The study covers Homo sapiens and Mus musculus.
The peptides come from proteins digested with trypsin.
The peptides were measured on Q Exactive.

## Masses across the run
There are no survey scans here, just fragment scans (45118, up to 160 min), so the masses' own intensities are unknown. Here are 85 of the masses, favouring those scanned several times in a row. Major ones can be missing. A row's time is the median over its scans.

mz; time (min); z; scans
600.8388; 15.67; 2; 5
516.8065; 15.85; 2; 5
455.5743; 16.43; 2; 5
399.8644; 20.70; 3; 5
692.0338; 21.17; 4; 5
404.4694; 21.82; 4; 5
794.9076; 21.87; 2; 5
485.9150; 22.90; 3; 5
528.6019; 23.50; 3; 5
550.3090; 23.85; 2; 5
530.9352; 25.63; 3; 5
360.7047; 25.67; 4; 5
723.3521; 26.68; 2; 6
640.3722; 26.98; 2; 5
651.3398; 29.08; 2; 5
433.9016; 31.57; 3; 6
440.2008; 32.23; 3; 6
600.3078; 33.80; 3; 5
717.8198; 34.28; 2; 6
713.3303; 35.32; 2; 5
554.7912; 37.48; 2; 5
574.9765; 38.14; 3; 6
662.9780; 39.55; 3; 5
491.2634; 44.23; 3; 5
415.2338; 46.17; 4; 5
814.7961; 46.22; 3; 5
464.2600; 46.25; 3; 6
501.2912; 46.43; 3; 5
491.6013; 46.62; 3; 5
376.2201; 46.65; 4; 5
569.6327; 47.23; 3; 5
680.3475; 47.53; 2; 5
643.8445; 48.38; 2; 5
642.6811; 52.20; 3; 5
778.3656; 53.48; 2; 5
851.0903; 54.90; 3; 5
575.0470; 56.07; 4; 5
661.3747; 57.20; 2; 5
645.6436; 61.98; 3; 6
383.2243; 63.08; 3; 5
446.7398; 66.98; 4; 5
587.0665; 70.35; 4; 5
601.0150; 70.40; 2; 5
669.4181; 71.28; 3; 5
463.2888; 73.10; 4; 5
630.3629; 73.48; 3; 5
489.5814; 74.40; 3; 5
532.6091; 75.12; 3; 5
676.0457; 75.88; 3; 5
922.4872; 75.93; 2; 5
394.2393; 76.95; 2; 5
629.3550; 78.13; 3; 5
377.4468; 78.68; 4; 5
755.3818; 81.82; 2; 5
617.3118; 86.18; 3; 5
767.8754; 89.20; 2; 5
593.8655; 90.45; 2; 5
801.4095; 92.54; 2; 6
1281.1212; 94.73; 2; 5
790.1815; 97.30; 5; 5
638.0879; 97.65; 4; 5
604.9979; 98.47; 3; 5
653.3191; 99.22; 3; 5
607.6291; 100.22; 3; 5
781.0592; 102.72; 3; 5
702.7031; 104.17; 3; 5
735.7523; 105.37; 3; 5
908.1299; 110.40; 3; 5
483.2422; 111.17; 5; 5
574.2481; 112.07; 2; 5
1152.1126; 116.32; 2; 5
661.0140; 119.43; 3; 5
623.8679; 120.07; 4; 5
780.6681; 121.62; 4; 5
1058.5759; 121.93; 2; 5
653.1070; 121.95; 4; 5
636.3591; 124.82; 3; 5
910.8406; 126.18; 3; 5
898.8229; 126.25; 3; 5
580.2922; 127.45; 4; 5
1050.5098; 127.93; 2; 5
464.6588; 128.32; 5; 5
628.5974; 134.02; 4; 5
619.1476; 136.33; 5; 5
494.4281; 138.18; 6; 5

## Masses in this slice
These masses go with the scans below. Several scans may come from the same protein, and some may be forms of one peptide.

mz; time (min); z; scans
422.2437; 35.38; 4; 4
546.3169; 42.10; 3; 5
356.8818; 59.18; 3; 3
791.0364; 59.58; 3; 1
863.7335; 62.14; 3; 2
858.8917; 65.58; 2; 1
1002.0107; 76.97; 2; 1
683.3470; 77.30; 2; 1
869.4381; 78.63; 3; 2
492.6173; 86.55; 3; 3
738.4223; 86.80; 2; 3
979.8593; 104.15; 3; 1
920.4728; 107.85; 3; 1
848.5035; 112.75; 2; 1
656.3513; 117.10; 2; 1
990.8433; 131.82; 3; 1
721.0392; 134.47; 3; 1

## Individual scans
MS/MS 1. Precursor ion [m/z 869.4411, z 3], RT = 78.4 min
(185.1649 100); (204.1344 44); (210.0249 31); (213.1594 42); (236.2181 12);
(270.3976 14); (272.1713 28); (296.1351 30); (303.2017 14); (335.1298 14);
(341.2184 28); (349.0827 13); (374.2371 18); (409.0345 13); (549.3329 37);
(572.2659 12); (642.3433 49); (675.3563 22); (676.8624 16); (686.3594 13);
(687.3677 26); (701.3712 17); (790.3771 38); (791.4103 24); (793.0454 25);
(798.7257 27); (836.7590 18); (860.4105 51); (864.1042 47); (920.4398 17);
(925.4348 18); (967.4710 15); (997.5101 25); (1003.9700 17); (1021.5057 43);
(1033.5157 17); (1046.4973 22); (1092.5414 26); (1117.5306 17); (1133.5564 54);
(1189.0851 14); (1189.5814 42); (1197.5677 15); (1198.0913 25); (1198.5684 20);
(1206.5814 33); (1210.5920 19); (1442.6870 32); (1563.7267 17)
Peptide: VIQSADSKTKENVNATENCISAVGK
Confidence in the match: 0.90
Other candidates: none
Source protein: Importin-5 (IPO5, O00410)
Fragment annotation: a2 (185.1649) | y22^2 (1133.5564) | b12-H2O^2 (642.3433) | y2 (204.1344) | y10 (1021.5057) | b2 (213.1594) | y12 (1206.5814) | b3 (341.2184) | y23^3 (798.7257) | y11 (1092.5414) | y8 (791.4103) | y4 (374.2371) | y9 (920.4398) | y23^2 (1197.5677) | y3 (303.2017) | y23-NH3^2 (1189.0851)

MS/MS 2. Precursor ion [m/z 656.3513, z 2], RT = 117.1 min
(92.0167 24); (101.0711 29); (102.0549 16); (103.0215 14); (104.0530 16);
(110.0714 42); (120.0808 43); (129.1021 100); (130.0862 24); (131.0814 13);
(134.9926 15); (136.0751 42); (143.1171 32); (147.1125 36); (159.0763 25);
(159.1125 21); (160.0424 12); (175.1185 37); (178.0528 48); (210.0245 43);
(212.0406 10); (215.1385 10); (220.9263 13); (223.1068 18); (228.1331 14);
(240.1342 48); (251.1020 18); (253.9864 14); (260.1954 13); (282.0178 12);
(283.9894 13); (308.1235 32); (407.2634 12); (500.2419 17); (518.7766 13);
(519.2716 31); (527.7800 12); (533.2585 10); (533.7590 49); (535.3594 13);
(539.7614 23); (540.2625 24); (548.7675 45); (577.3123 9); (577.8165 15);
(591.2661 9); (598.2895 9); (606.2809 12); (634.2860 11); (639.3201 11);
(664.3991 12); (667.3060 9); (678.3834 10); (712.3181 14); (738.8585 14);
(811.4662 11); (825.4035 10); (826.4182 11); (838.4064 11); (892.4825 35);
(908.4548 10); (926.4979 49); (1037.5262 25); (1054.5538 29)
Peptide: ASVQDFEKFLK
Confidence in the match: 0.99
Other candidates: none
Source protein: Transcription termination factor 3, mitochondrial (MTERF3, Q96E29)
Fragment annotation: y1-H2O (129.1021) | y7 (926.4979) | b3-H2O (240.1342) | imm F (120.0808) | y1 (147.1125) | y8-NH3^2 (519.2716) | y8 (1054.5538) | imm Q (101.0711) | y8-NH3 (1037.5262) | b2 (159.0763) | y1-NH3 (130.0862) | imm E (102.0549) | y2 (260.1954) | y8-H2O^2 (518.7766) | a2 (131.0814) | y4 (535.3594) | y5 (664.3991) | y8^2 (527.7800) | y3 (407.2634) | y6 (811.4662) | y9^2 (577.3123)

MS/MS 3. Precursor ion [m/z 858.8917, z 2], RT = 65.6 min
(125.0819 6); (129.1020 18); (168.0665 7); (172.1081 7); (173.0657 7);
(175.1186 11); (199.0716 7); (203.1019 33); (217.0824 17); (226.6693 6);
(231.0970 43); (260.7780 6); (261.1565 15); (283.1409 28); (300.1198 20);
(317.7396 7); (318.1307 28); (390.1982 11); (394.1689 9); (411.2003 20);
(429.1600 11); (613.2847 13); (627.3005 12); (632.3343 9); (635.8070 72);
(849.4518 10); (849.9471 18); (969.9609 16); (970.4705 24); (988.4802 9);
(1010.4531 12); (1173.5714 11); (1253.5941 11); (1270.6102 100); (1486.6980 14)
Peptide: TESEPGQQPMELENK
Confidence in the match: 0.99
Other candidates: none
Source protein: FAST kinase domain-containing protein 5, mitochondrial (FASTKD5, Q7L8L6)
Fragment annotation: y11 (1270.6102) | y11^2 (635.8070) | b2 (231.0970) | a2 (203.1019) | b3 (318.1307) | internal PGQ (283.1409) | y8-H2O (970.4705) | b3-H2O (300.1198) | internal PGQQ (411.2003) | y1-H2O (129.1020) | internal ES (217.0824) | y2 (261.1565) | y13 (1486.6980) | y11-NH3^2 (627.3005) | b4-H2O (429.1600) | y10 (1173.5714) | y11-NH3 (1253.5941) | y3 (390.1982) | y8 (988.4802) | y5 (632.3343) | internal ES-H2O (199.0716)

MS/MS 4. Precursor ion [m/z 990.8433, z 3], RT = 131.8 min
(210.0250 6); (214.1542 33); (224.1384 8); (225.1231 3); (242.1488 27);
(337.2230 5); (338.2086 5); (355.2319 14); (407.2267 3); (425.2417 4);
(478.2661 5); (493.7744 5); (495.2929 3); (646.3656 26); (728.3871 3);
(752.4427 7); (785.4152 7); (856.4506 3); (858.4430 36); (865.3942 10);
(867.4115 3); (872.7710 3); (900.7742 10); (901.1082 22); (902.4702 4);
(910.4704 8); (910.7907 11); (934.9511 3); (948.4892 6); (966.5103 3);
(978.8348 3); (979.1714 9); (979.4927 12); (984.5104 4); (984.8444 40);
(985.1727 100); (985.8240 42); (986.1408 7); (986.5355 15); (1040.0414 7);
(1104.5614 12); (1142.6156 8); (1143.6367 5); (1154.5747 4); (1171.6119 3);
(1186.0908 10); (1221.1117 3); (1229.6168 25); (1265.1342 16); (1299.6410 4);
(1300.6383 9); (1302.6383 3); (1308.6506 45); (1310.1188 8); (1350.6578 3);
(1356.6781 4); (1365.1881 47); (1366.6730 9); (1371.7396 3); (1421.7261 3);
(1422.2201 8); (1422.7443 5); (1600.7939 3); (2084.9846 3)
Peptide: QLLSASYEFQREFTQGVKPDWTIAR
Confidence in the match: 0.99
Other candidates: none
Source protein: m-AAA protease-interacting protein 1, mitochondrial (MAIP1, Q8WWC4)
Fragment annotation: p-NH3^3 (985.1727) | y23^2 (1365.1881) | y22^2 (1308.6506) | p-H2O^3 (984.8444) | y7 (858.4430) | a2 (214.1542) | b2 (242.1488) | y5 (646.3656) | y20^2 (1229.6168) | y21^2 (1265.1342) | y8 (986.5355) | b3 (355.2319) | y18^2 (1104.5614) | y19^2 (1186.0908) | y24^2+i (1422.2201) | y10 (1142.6156) | b2-H2O (224.1384) | y17^2 (1040.0414) | b3-NH3 (338.2086) | y8^2 (493.7744) | b3-H2O (337.2230) | y23-NH3^2 (1356.6781) | y22-H2O^2 (1299.6410) | b20-NH3^2 (1154.5747) | b4-NH3 (425.2417) | y15^2 (902.4702) | y16^2 (966.5103) | b2-NH3 (225.1231) | b16-NH3^2 (934.9511) | y20-NH3^2 (1221.1117) | y12 (1371.7396) | b5-H2O (495.2929) | y24^2 (1421.7261)

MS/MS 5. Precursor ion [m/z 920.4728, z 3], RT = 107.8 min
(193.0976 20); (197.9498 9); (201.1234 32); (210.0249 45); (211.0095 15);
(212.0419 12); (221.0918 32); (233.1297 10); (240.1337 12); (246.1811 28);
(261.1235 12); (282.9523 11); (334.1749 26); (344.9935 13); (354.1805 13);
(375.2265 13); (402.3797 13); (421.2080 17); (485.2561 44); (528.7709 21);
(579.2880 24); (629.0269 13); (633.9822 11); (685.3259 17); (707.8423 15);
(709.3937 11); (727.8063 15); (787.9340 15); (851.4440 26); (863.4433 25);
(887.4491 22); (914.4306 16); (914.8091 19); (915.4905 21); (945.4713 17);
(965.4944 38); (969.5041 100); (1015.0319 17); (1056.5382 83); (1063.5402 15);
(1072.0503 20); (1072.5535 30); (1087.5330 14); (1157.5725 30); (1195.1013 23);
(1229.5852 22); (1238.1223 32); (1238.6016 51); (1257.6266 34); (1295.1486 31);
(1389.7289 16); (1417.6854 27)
Peptide: VALSNMN(deam)VIDRKPYPDDENLVEVK
Confidence in the match: 0.55
Other candidates: VALSN(deam)MNVIDRKPYPDDENLVEVK (prob. 0.40)
Source protein: Puromycin-sensitive aminopeptidase (NPEPPS, P55786) (or a close relative)
Fragment annotation (best match): y21^2 (1238.6016) | y16^2 (965.4944) | b22^2 (1257.6266) | y22^2 (1295.1486) | y18^2 (1072.5535) | y10 (1157.5725) | y2 (246.1811) | y12 (1417.6854) | y14^2 (851.4440) | y10^2 (579.2880) | y20^2 (1195.1013) | y23^3 (887.4491) | y21-H2O^2 (1229.5852) | p-NH3^3 (914.8091) | y8 (945.4713) | y17^2 (1015.0319) | y18-H2O^2 (1063.5402) | y3 (375.2265)

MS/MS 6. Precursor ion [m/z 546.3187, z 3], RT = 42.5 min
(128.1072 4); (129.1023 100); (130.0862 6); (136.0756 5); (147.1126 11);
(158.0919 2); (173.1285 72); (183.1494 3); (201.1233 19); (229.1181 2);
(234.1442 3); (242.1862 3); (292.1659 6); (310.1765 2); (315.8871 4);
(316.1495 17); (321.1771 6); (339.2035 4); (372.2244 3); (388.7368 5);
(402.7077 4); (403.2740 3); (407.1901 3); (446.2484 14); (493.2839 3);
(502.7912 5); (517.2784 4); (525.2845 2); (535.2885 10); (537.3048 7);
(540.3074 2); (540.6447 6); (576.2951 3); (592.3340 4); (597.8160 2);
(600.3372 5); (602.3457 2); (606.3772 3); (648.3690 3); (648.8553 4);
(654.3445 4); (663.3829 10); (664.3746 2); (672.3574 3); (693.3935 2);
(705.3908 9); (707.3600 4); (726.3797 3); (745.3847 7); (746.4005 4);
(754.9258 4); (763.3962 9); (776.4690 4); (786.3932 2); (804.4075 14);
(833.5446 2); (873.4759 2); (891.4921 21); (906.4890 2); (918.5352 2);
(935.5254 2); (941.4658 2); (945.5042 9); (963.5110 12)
Peptide: no reliable match

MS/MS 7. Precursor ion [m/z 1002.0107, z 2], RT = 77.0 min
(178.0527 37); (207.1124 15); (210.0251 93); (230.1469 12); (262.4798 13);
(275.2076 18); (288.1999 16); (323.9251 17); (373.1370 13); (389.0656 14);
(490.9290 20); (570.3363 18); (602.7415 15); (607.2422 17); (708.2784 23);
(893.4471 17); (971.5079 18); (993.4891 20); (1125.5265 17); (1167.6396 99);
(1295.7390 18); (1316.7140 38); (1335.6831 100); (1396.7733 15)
Peptide: AYEDQTKPVLEYYQKK
Confidence in the match: 0.90
Other candidates: none
Source protein: GTP:AMP phosphotransferase AK3, mitochondrial (AK3, Q9UIJ7)
Fragment annotation: y9 (1167.6396) | b6 (708.2784) | p-NH3^2 (993.4891) | y2 (275.2076) | y10 (1295.7390) | y7 (971.5079) | b5 (607.2422) | a2 (207.1124) | y11 (1396.7733) | internal EDQ (373.1370)

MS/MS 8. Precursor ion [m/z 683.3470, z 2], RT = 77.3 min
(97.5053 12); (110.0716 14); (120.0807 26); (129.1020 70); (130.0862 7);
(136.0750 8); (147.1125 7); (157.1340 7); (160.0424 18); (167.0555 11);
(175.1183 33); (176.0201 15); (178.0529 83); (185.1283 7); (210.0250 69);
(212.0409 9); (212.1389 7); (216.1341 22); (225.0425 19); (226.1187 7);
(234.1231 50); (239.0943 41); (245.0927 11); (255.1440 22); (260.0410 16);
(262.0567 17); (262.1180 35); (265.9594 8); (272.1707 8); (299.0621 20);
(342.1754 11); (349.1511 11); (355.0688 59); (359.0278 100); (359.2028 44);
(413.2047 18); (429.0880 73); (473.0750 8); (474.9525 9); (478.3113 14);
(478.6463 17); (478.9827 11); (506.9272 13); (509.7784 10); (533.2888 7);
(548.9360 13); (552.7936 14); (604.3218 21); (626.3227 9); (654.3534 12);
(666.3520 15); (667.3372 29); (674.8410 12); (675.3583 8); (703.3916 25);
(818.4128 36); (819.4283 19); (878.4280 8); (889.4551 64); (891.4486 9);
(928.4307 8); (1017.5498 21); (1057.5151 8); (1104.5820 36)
Peptide: NFSKADVAQMVR
Confidence in the match: 0.90
Other candidates: none
Source protein: Transcription termination factor 3, mitochondrial (MTERF3, Q96E29)
Fragment annotation: y8 (889.4551) | a2 (234.1231) | y7 (818.4128) | y10 (1104.5820) | b2 (262.1180) | y1 (175.1183) | imm F (120.0807) | y6 (703.3916) | y5 (604.3218) | y9 (1017.5498) | y10^2 (552.7936) | p-NH3^2 (674.8410) | b2-NH3 (245.0927) | b3 (349.1511) | y11^2 (626.3227) | y4 (533.2888)

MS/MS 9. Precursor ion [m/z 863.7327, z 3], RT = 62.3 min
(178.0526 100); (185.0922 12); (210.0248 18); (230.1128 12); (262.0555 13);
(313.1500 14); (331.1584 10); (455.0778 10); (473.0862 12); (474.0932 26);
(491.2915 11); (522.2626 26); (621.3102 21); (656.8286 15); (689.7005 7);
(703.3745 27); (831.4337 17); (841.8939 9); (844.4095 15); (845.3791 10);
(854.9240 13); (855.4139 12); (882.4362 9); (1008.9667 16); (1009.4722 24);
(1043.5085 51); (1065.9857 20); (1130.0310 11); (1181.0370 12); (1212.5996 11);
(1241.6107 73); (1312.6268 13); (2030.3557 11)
Peptide: GATTQNSEICSGQAPTPDQPDTSKR
Confidence in the match: 0.90
Other candidates: none
Source protein: Twinkle mtDNA helicase (TWNK, Q96RR1)
Fragment annotation: y11 (1241.6107) | y9 (1043.5085) | y6 (703.3745) | y9^2 (522.2626) | y19^2+i (1009.4722) | y11^2 (621.3102) | y20^2 (1065.9857) | y7 (831.4337) | y19^2 (1008.9667) | y12^2 (656.8286) | b4-H2O (313.1500) | y12 (1312.6268) | b3 (230.1128) | y4 (491.2915) | y21^2 (1130.0310) | b4 (331.1584)

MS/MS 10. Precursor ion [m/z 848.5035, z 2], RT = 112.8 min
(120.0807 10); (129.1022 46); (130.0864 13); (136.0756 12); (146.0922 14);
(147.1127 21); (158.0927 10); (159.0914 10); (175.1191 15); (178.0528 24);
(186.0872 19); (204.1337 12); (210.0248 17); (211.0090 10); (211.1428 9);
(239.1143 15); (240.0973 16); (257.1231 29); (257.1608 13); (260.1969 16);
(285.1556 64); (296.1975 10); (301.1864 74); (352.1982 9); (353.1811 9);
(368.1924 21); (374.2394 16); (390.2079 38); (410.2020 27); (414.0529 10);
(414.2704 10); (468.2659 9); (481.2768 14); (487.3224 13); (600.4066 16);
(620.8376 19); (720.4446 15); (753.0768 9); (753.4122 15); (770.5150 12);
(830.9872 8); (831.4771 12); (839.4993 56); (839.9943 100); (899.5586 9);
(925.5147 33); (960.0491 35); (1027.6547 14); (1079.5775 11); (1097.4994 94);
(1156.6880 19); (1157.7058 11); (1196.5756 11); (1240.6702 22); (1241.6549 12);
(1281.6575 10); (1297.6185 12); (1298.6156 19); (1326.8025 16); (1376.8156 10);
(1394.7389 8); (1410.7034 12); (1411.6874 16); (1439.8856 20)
Peptide: QQLGIEKEAVLLNLK
Confidence in the match: 0.99
Other candidates: none
Source protein: Large ribosomal subunit protein mL44 (MRPL44, Q9H9J2)
Fragment annotation: p-NH3^2 (839.9943) | p-H2O^2 (839.4993) | y1-H2O (129.1022) | b2 (257.1231) | b4-NH3 (410.2020) | y1 (147.1127) | y13 (1439.8856) | y10 (1156.6880) | y5 (600.4066) | y3 (374.2394) | y2 (260.1969) | y12 (1326.8025) | b2-NH3 (240.0973) | y13^2 (720.4446) | b2-H2O (239.1143) | y9 (1027.6547) | y4 (487.3224) | y1-NH3 (130.0864) | y7 (770.5150) | b10-NH3 (1079.5775) | y8 (899.5586) | b3-NH3 (353.1811) | b3-H2O (352.1982)
Probable co-eluting peptide: NAVITVPAYFNDSQR, charge 2, m/z 847.93; its peaks: y1 (175.1191) | b2 (186.0872) | b3 (285.1556) | y3 (390.2079) | y9 (1097.4994) | y10 (1196.5756) | y11 (1297.6185) | y12 (1410.7034)

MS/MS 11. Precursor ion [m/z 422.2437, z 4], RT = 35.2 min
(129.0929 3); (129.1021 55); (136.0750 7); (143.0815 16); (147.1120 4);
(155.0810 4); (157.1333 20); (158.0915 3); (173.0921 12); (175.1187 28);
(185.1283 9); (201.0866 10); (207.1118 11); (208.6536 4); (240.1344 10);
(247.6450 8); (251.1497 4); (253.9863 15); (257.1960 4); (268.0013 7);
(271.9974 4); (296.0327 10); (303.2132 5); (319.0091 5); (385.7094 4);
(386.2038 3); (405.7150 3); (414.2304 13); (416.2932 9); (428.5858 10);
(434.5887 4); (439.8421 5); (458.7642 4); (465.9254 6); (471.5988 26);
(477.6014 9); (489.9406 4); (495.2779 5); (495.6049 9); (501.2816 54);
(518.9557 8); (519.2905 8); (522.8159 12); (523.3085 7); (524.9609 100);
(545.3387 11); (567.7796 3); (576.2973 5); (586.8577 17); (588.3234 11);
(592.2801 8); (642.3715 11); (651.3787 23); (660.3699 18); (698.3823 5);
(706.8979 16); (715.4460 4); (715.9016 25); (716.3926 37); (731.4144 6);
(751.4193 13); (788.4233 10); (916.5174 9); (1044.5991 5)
Peptide: unidentified

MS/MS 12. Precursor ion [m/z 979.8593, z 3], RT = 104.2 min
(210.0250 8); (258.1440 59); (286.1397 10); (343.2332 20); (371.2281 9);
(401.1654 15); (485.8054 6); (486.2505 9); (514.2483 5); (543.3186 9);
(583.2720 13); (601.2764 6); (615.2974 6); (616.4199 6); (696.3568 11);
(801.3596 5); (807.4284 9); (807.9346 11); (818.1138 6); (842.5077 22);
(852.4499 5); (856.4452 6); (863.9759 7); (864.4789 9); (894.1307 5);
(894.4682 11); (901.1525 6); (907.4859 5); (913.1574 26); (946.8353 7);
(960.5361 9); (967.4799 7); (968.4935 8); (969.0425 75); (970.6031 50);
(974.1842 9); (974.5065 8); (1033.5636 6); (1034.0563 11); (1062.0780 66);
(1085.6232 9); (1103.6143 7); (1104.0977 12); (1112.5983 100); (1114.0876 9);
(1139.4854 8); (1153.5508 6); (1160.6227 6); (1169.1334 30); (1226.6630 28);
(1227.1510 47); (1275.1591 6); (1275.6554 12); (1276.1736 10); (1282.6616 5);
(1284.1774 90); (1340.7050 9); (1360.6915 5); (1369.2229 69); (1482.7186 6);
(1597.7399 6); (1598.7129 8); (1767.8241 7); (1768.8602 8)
Peptide: TVGIDDLTGEPLIQREDDKPETVIKR
Confidence in the match: 0.99
Other candidates: none
Source protein: GTP:AMP phosphotransferase AK3, mitochondrial (AK3, Q9UIJ7)
Fragment annotation: y19^2 (1112.5983) | y22^2 (1284.1774) | y16^2 (969.0425) | y24^2 (1369.2229) | y18^2 (1062.0780) | b3 (258.1440) | y8 (970.6031) | y20^2 (1169.1334) | y21^2 (1226.6630) | y7 (842.5077) | a4 (343.2332) | internal GIDD (401.1654) | b6-H2O (583.2720) | y22-NH3^2 (1275.6554) | y19-NH3^2 (1104.0977) | y17^2+i (1034.0563) | b7-H2O (696.3568) | y13^2+i (807.9346) | internal GID (286.1397) | p-NH3^3 (974.1842) | y14^2+i (864.4789) | b4 (371.2281) | y23^2 (1340.7050) | b5 (486.2505) | y13^2 (807.4284) | y9^2 (543.3186) | y16-NH3^2 (960.5361) | y9 (1085.6232) | y14^2 (863.9759) | y5 (616.4199) | y22-H2O^2 (1275.1591) | y8^2 (485.8054) | y20-NH3^2 (1160.6227) | y17^2 (1033.5636) | b6 (601.2764) | y24-NH3^2 (1360.6915)

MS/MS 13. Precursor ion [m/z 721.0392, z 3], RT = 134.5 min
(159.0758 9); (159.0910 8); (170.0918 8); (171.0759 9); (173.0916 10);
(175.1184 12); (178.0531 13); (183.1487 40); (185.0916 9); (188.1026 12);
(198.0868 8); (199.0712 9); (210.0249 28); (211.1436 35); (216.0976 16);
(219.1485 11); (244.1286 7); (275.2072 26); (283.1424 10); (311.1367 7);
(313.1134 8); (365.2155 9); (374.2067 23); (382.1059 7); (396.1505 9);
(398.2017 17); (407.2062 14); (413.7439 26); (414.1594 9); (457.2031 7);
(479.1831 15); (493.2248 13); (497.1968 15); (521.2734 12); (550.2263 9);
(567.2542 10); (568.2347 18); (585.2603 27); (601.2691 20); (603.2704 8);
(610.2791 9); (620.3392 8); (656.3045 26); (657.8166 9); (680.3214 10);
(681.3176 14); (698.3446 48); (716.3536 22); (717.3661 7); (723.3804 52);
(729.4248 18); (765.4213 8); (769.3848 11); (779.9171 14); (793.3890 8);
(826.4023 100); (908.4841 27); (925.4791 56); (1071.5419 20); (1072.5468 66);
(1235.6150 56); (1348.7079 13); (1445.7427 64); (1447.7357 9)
Peptide: QSGGTTALPLYFVGLYCDKK
Confidence in the match: 0.99
Other candidates: none
Source protein: Large ribosomal subunit protein mL44 (MRPL44, Q9H9J2)
Fragment annotation: y7 (826.4023) | y9 (1072.5468) | y12 (1445.7427) | y8 (925.4791) | y10 (1235.6150) | y12^2 (723.3804) | b8-H2O (698.3446) | internal LP-CO (183.1487) | internal LP (211.1436) | b7-H2O (585.2603) | b10-H2O (908.4841) | y2 (275.2072) | y5 (656.3045) | internal PLY (374.2067) | b8 (716.3536) | b11-H2O (1071.5419) | b2 (216.0976) | y13^2 (779.9171) | internal PLYF (521.2734) | a2 (188.1026) | y6 (769.3848) | internal YF-CO (283.1424) | internal TA (173.0916) | b5-NH3 (414.1594) | internal GT (159.0758) | b2-NH3 (199.0712) | b4-NH3 (313.1134) | b7 (603.2704) | internal PLYFV (620.3392) | b2-H2O (198.0868) | internal YF (311.1367) | internal YCD (382.1059) | internal DK (244.1286)

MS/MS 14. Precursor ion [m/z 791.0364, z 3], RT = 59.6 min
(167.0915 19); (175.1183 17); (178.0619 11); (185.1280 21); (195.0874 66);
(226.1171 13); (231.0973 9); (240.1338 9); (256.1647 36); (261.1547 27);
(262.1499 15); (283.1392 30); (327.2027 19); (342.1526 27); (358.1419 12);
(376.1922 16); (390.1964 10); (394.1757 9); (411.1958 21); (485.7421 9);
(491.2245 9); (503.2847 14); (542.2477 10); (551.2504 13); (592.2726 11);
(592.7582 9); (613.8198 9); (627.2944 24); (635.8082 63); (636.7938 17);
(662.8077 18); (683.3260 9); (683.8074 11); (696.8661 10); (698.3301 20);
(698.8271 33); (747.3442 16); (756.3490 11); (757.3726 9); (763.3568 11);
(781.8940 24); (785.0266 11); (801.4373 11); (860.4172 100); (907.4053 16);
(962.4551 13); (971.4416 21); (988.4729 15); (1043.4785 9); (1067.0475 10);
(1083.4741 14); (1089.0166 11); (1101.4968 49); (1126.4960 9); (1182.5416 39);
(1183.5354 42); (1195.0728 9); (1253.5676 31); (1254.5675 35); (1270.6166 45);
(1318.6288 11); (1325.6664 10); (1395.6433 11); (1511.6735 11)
Against scan 3, this peptide measures about 654.32 Da heavier. Recurring here: that scan's y2, y3, y8, y11 and y11^2.
Peptide: GHFQGKTESEPGQQPMELENK
Confidence in the match: 0.90
Other candidates: none
Source protein: FAST kinase domain-containing protein 5, mitochondrial (FASTKD5, Q7L8L6)
Fragment annotation: y7 (860.4172) | b2 (195.0874) | y11^2 (635.8082) | b10 (1101.4968) | y11 (1270.6166) | y11-NH3+i (1254.5675) | y11-NH3 (1253.5676) | internal PGQ (283.1392) | b3 (342.1526) | y2 (261.1547) | y11-NH3^2 (627.2944) | y8-NH3 (971.4416) | internal PGQQ (411.1958) | a2 (167.0915) | b14-H2O^2 (747.3442) | y8 (988.4729) | b10-H2O (1083.4741) | y4 (503.2847) | internal QP (226.1171) | b10^2 (551.2504) | internal PME (358.1419) | b13-NH3^2 (683.8074) | b14 (1511.6735) | y6 (763.3568) | y19^2 (1089.0166) | p-H2O^3 (785.0266) | b14^2 (756.3490) | y3 (390.1964) | b10-H2O^2 (542.2477) | y8-H2O^2 (485.7421) | b13-H2O^2 (683.3260) | internal TE (231.0973)

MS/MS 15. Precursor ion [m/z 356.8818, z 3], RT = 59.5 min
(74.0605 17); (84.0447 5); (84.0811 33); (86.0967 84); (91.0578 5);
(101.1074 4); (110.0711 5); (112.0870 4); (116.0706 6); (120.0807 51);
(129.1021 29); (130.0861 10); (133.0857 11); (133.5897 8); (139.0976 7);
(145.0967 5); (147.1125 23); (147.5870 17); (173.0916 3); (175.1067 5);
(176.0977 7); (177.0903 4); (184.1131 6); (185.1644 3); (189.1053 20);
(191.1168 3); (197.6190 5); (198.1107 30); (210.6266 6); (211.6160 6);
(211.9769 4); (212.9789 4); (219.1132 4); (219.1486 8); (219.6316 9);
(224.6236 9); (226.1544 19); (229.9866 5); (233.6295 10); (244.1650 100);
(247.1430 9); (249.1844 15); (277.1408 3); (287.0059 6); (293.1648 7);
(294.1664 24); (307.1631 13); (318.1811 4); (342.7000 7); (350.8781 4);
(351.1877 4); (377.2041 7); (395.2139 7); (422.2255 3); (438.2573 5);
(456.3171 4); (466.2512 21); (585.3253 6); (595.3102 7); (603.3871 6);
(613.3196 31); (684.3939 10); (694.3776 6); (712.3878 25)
Peptide: IAPTTELVPK
Confidence in the match: 0.90
Other candidates: none
Source protein: Intermembrane lipid transfer protein VPS13A (VPS13A, Q96RL7)
Fragment annotation: y2 (244.1650) | imm L/I (86.0967) | imm K-NH3 (84.0811) | b6 (613.3196) | y1-H2O (129.1021) | y1 (147.1125) | y2-H2O (226.1544) | y1^2 (74.0605) | y1-NH3 (130.0861) | b6-H2O (595.3102) | a6 (585.3253) | imm E-H2O (84.0447) | y4 (456.3171) | imm K (101.1074) | p-H2O^3 (350.8781)

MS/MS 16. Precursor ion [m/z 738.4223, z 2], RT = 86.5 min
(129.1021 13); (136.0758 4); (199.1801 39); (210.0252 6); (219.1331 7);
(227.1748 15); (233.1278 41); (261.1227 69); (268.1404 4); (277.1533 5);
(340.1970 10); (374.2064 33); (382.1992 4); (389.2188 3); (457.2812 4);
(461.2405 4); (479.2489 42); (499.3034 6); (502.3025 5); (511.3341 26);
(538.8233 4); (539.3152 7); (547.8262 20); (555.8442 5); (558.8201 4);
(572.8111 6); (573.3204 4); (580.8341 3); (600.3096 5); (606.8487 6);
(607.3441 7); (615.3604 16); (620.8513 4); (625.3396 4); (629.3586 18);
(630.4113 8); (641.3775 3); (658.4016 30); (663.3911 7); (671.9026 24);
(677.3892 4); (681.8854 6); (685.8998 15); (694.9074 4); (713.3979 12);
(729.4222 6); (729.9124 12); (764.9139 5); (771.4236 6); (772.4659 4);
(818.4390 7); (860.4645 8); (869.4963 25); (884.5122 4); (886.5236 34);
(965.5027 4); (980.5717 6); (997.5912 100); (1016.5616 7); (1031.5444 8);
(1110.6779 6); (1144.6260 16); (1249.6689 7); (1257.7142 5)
Peptide: LLQRFPNKPYLS
Confidence in the match: 0.99
Other candidates: none
Source protein: Small ribosomal subunit protein mS37 (CHCHD1, Q96BP2)
Fragment annotation: b8 (997.5912) | internal PY (261.1227) | y4 (479.2489) | internal PY-CO (233.1278) | a2 (199.1801) | internal PYL (374.2064) | b5 (658.4016) | b4 (511.3341) | b7 (869.4963) | b9^2 (547.8262) | b10^2 (629.3586) | b2 (227.1748) | b11^2 (685.8998) | internal PNKPYL (713.3979) | p-NH3^2 (729.9124) | internal PNK (340.1970) | a5 (630.4113) | y5 (607.3441) | y2 (219.1331) | y10 (1249.6689) | b9-NH3^2 (539.3152) | y7 (818.4390) | b8-NH3 (980.5717) | b8^2 (499.3034) | p-H2O^2 (729.4222) | y11^2 (681.8854) | internal YL (277.1533) | b10 (1257.7142) | internal PNKPY (600.3096) | internal KPYL (502.3025) | b11-NH3^2 (677.3892) | y8 (965.5027) | b9-H2O^2 (538.8233) | y4-H2O (461.2405) | imm Y (136.0758) | y3 (382.1992) | y10^2 (625.3396) | internal KPY (389.2188) | b5-NH3 (641.3775)

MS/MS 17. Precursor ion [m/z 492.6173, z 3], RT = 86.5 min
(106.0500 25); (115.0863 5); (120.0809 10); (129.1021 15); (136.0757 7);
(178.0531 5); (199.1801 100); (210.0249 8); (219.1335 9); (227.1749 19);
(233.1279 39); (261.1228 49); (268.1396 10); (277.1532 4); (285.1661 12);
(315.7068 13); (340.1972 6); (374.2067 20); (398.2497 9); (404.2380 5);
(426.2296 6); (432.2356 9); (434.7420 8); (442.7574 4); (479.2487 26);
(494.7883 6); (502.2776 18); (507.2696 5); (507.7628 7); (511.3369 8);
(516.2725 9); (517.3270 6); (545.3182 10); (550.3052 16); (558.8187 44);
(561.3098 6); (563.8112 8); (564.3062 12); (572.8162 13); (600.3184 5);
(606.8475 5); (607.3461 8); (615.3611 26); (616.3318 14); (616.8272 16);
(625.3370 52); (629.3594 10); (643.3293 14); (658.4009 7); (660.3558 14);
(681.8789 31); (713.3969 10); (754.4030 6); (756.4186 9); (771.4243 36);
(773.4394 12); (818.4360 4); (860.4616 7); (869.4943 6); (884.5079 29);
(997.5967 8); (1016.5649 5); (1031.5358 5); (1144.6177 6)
The same neutral mass as scan 16, at another charge and at about the same time. Shared peaks include scan 16's b8, b10^2, y2, y4, y5, y7, y10^2 and y11^2.
Peptide: LLQRFPNKPYLS
Confidence in the match: 0.99
Other candidates: none
Source protein: Small ribosomal subunit protein mS37 (CHCHD1, Q96BP2)
Fragment annotation: a2 (199.1801) | y10^2 (625.3370) | y11^2 (681.8789) | y4 (479.2487) | y1 (106.0500) | internal PYL (374.2067) | b2 (227.1749) | y10-NH3^2 (616.8272) | y10-H2O^2 (616.3318) | imm F (120.0809) | internal PNKPYL (713.3969) | b10^2 (629.3594) | internal LQRF (545.3182) | y2 (219.1335) | internal LQR (398.2497) | internal QRF (432.2356) | b4 (511.3369) | y5 (607.3461) | b8 (997.5967) | imm Y (136.0757) | b5 (658.4009) | internal PNK (340.1972) | b7 (869.4943) | y9^2 (561.3098) | y7 (818.4360)

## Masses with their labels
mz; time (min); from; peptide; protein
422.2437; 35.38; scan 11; unlabelled; -
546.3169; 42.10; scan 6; unlabelled; -
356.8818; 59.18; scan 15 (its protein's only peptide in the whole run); IAPTTELVPK; VPS13A (rests on one peptide)
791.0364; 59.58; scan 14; GHFQGKTESEPGQQPMELENK; FASTKD5
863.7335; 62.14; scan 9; GATTQNSEICSGQAPTPDQPDTSKR; TWNK
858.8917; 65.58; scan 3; TESEPGQQPMELENK; FASTKD5
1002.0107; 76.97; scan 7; AYEDQTKPVLEYYQKK; AK3
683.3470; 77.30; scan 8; NFSKADVAQMVR; MTERF3
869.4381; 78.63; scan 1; VIQSADSKTKENVNATENCISAVGK; IPO5
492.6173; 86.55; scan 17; LLQRFPNKPYLS; CHCHD1
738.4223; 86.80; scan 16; LLQRFPNKPYLS; CHCHD1
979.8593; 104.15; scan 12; TVGIDDLTGEPLIQREDDKPETVIKR; AK3
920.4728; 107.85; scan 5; VALSNMN(deam)VIDRKPYPDDENLVEVK (site uncertain); NPEPPS (or a close relative)
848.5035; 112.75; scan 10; QQLGIEKEAVLLNLK; MRPL44
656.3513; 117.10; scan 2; ASVQDFEKFLK; MTERF3
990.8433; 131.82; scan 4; QLLSASYEFQREFTQGVKPDWTIAR; MAIP1
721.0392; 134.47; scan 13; QSGGTTALPLYFVGLYCDKK; MRPL44

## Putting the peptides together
- Scans 2 and 8: 2 peptides of Transcription termination factor 3, mitochondrial (MTERF3, Q96E29). These scans cover residues 234-245 and 405-415 of its 417 residues.
- Scans 3 and 14: 2 peptides of FAST kinase domain-containing protein 5, mitochondrial (FASTKD5, Q7L8L6). These scans cover residues 640-660 of its 764 residues.
- Scans 7 and 12: 2 peptides of GTP:AMP phosphotransferase AK3, mitochondrial (AK3, Q9UIJ7). These scans cover residues 147-172 and 175-190 of its 227 residues.
- Scans 10 and 13: 2 peptides of Large ribosomal subunit protein mL44 (MRPL44, Q9H9J2). These scans cover residues 106-120 and 260-279 of its 332 residues.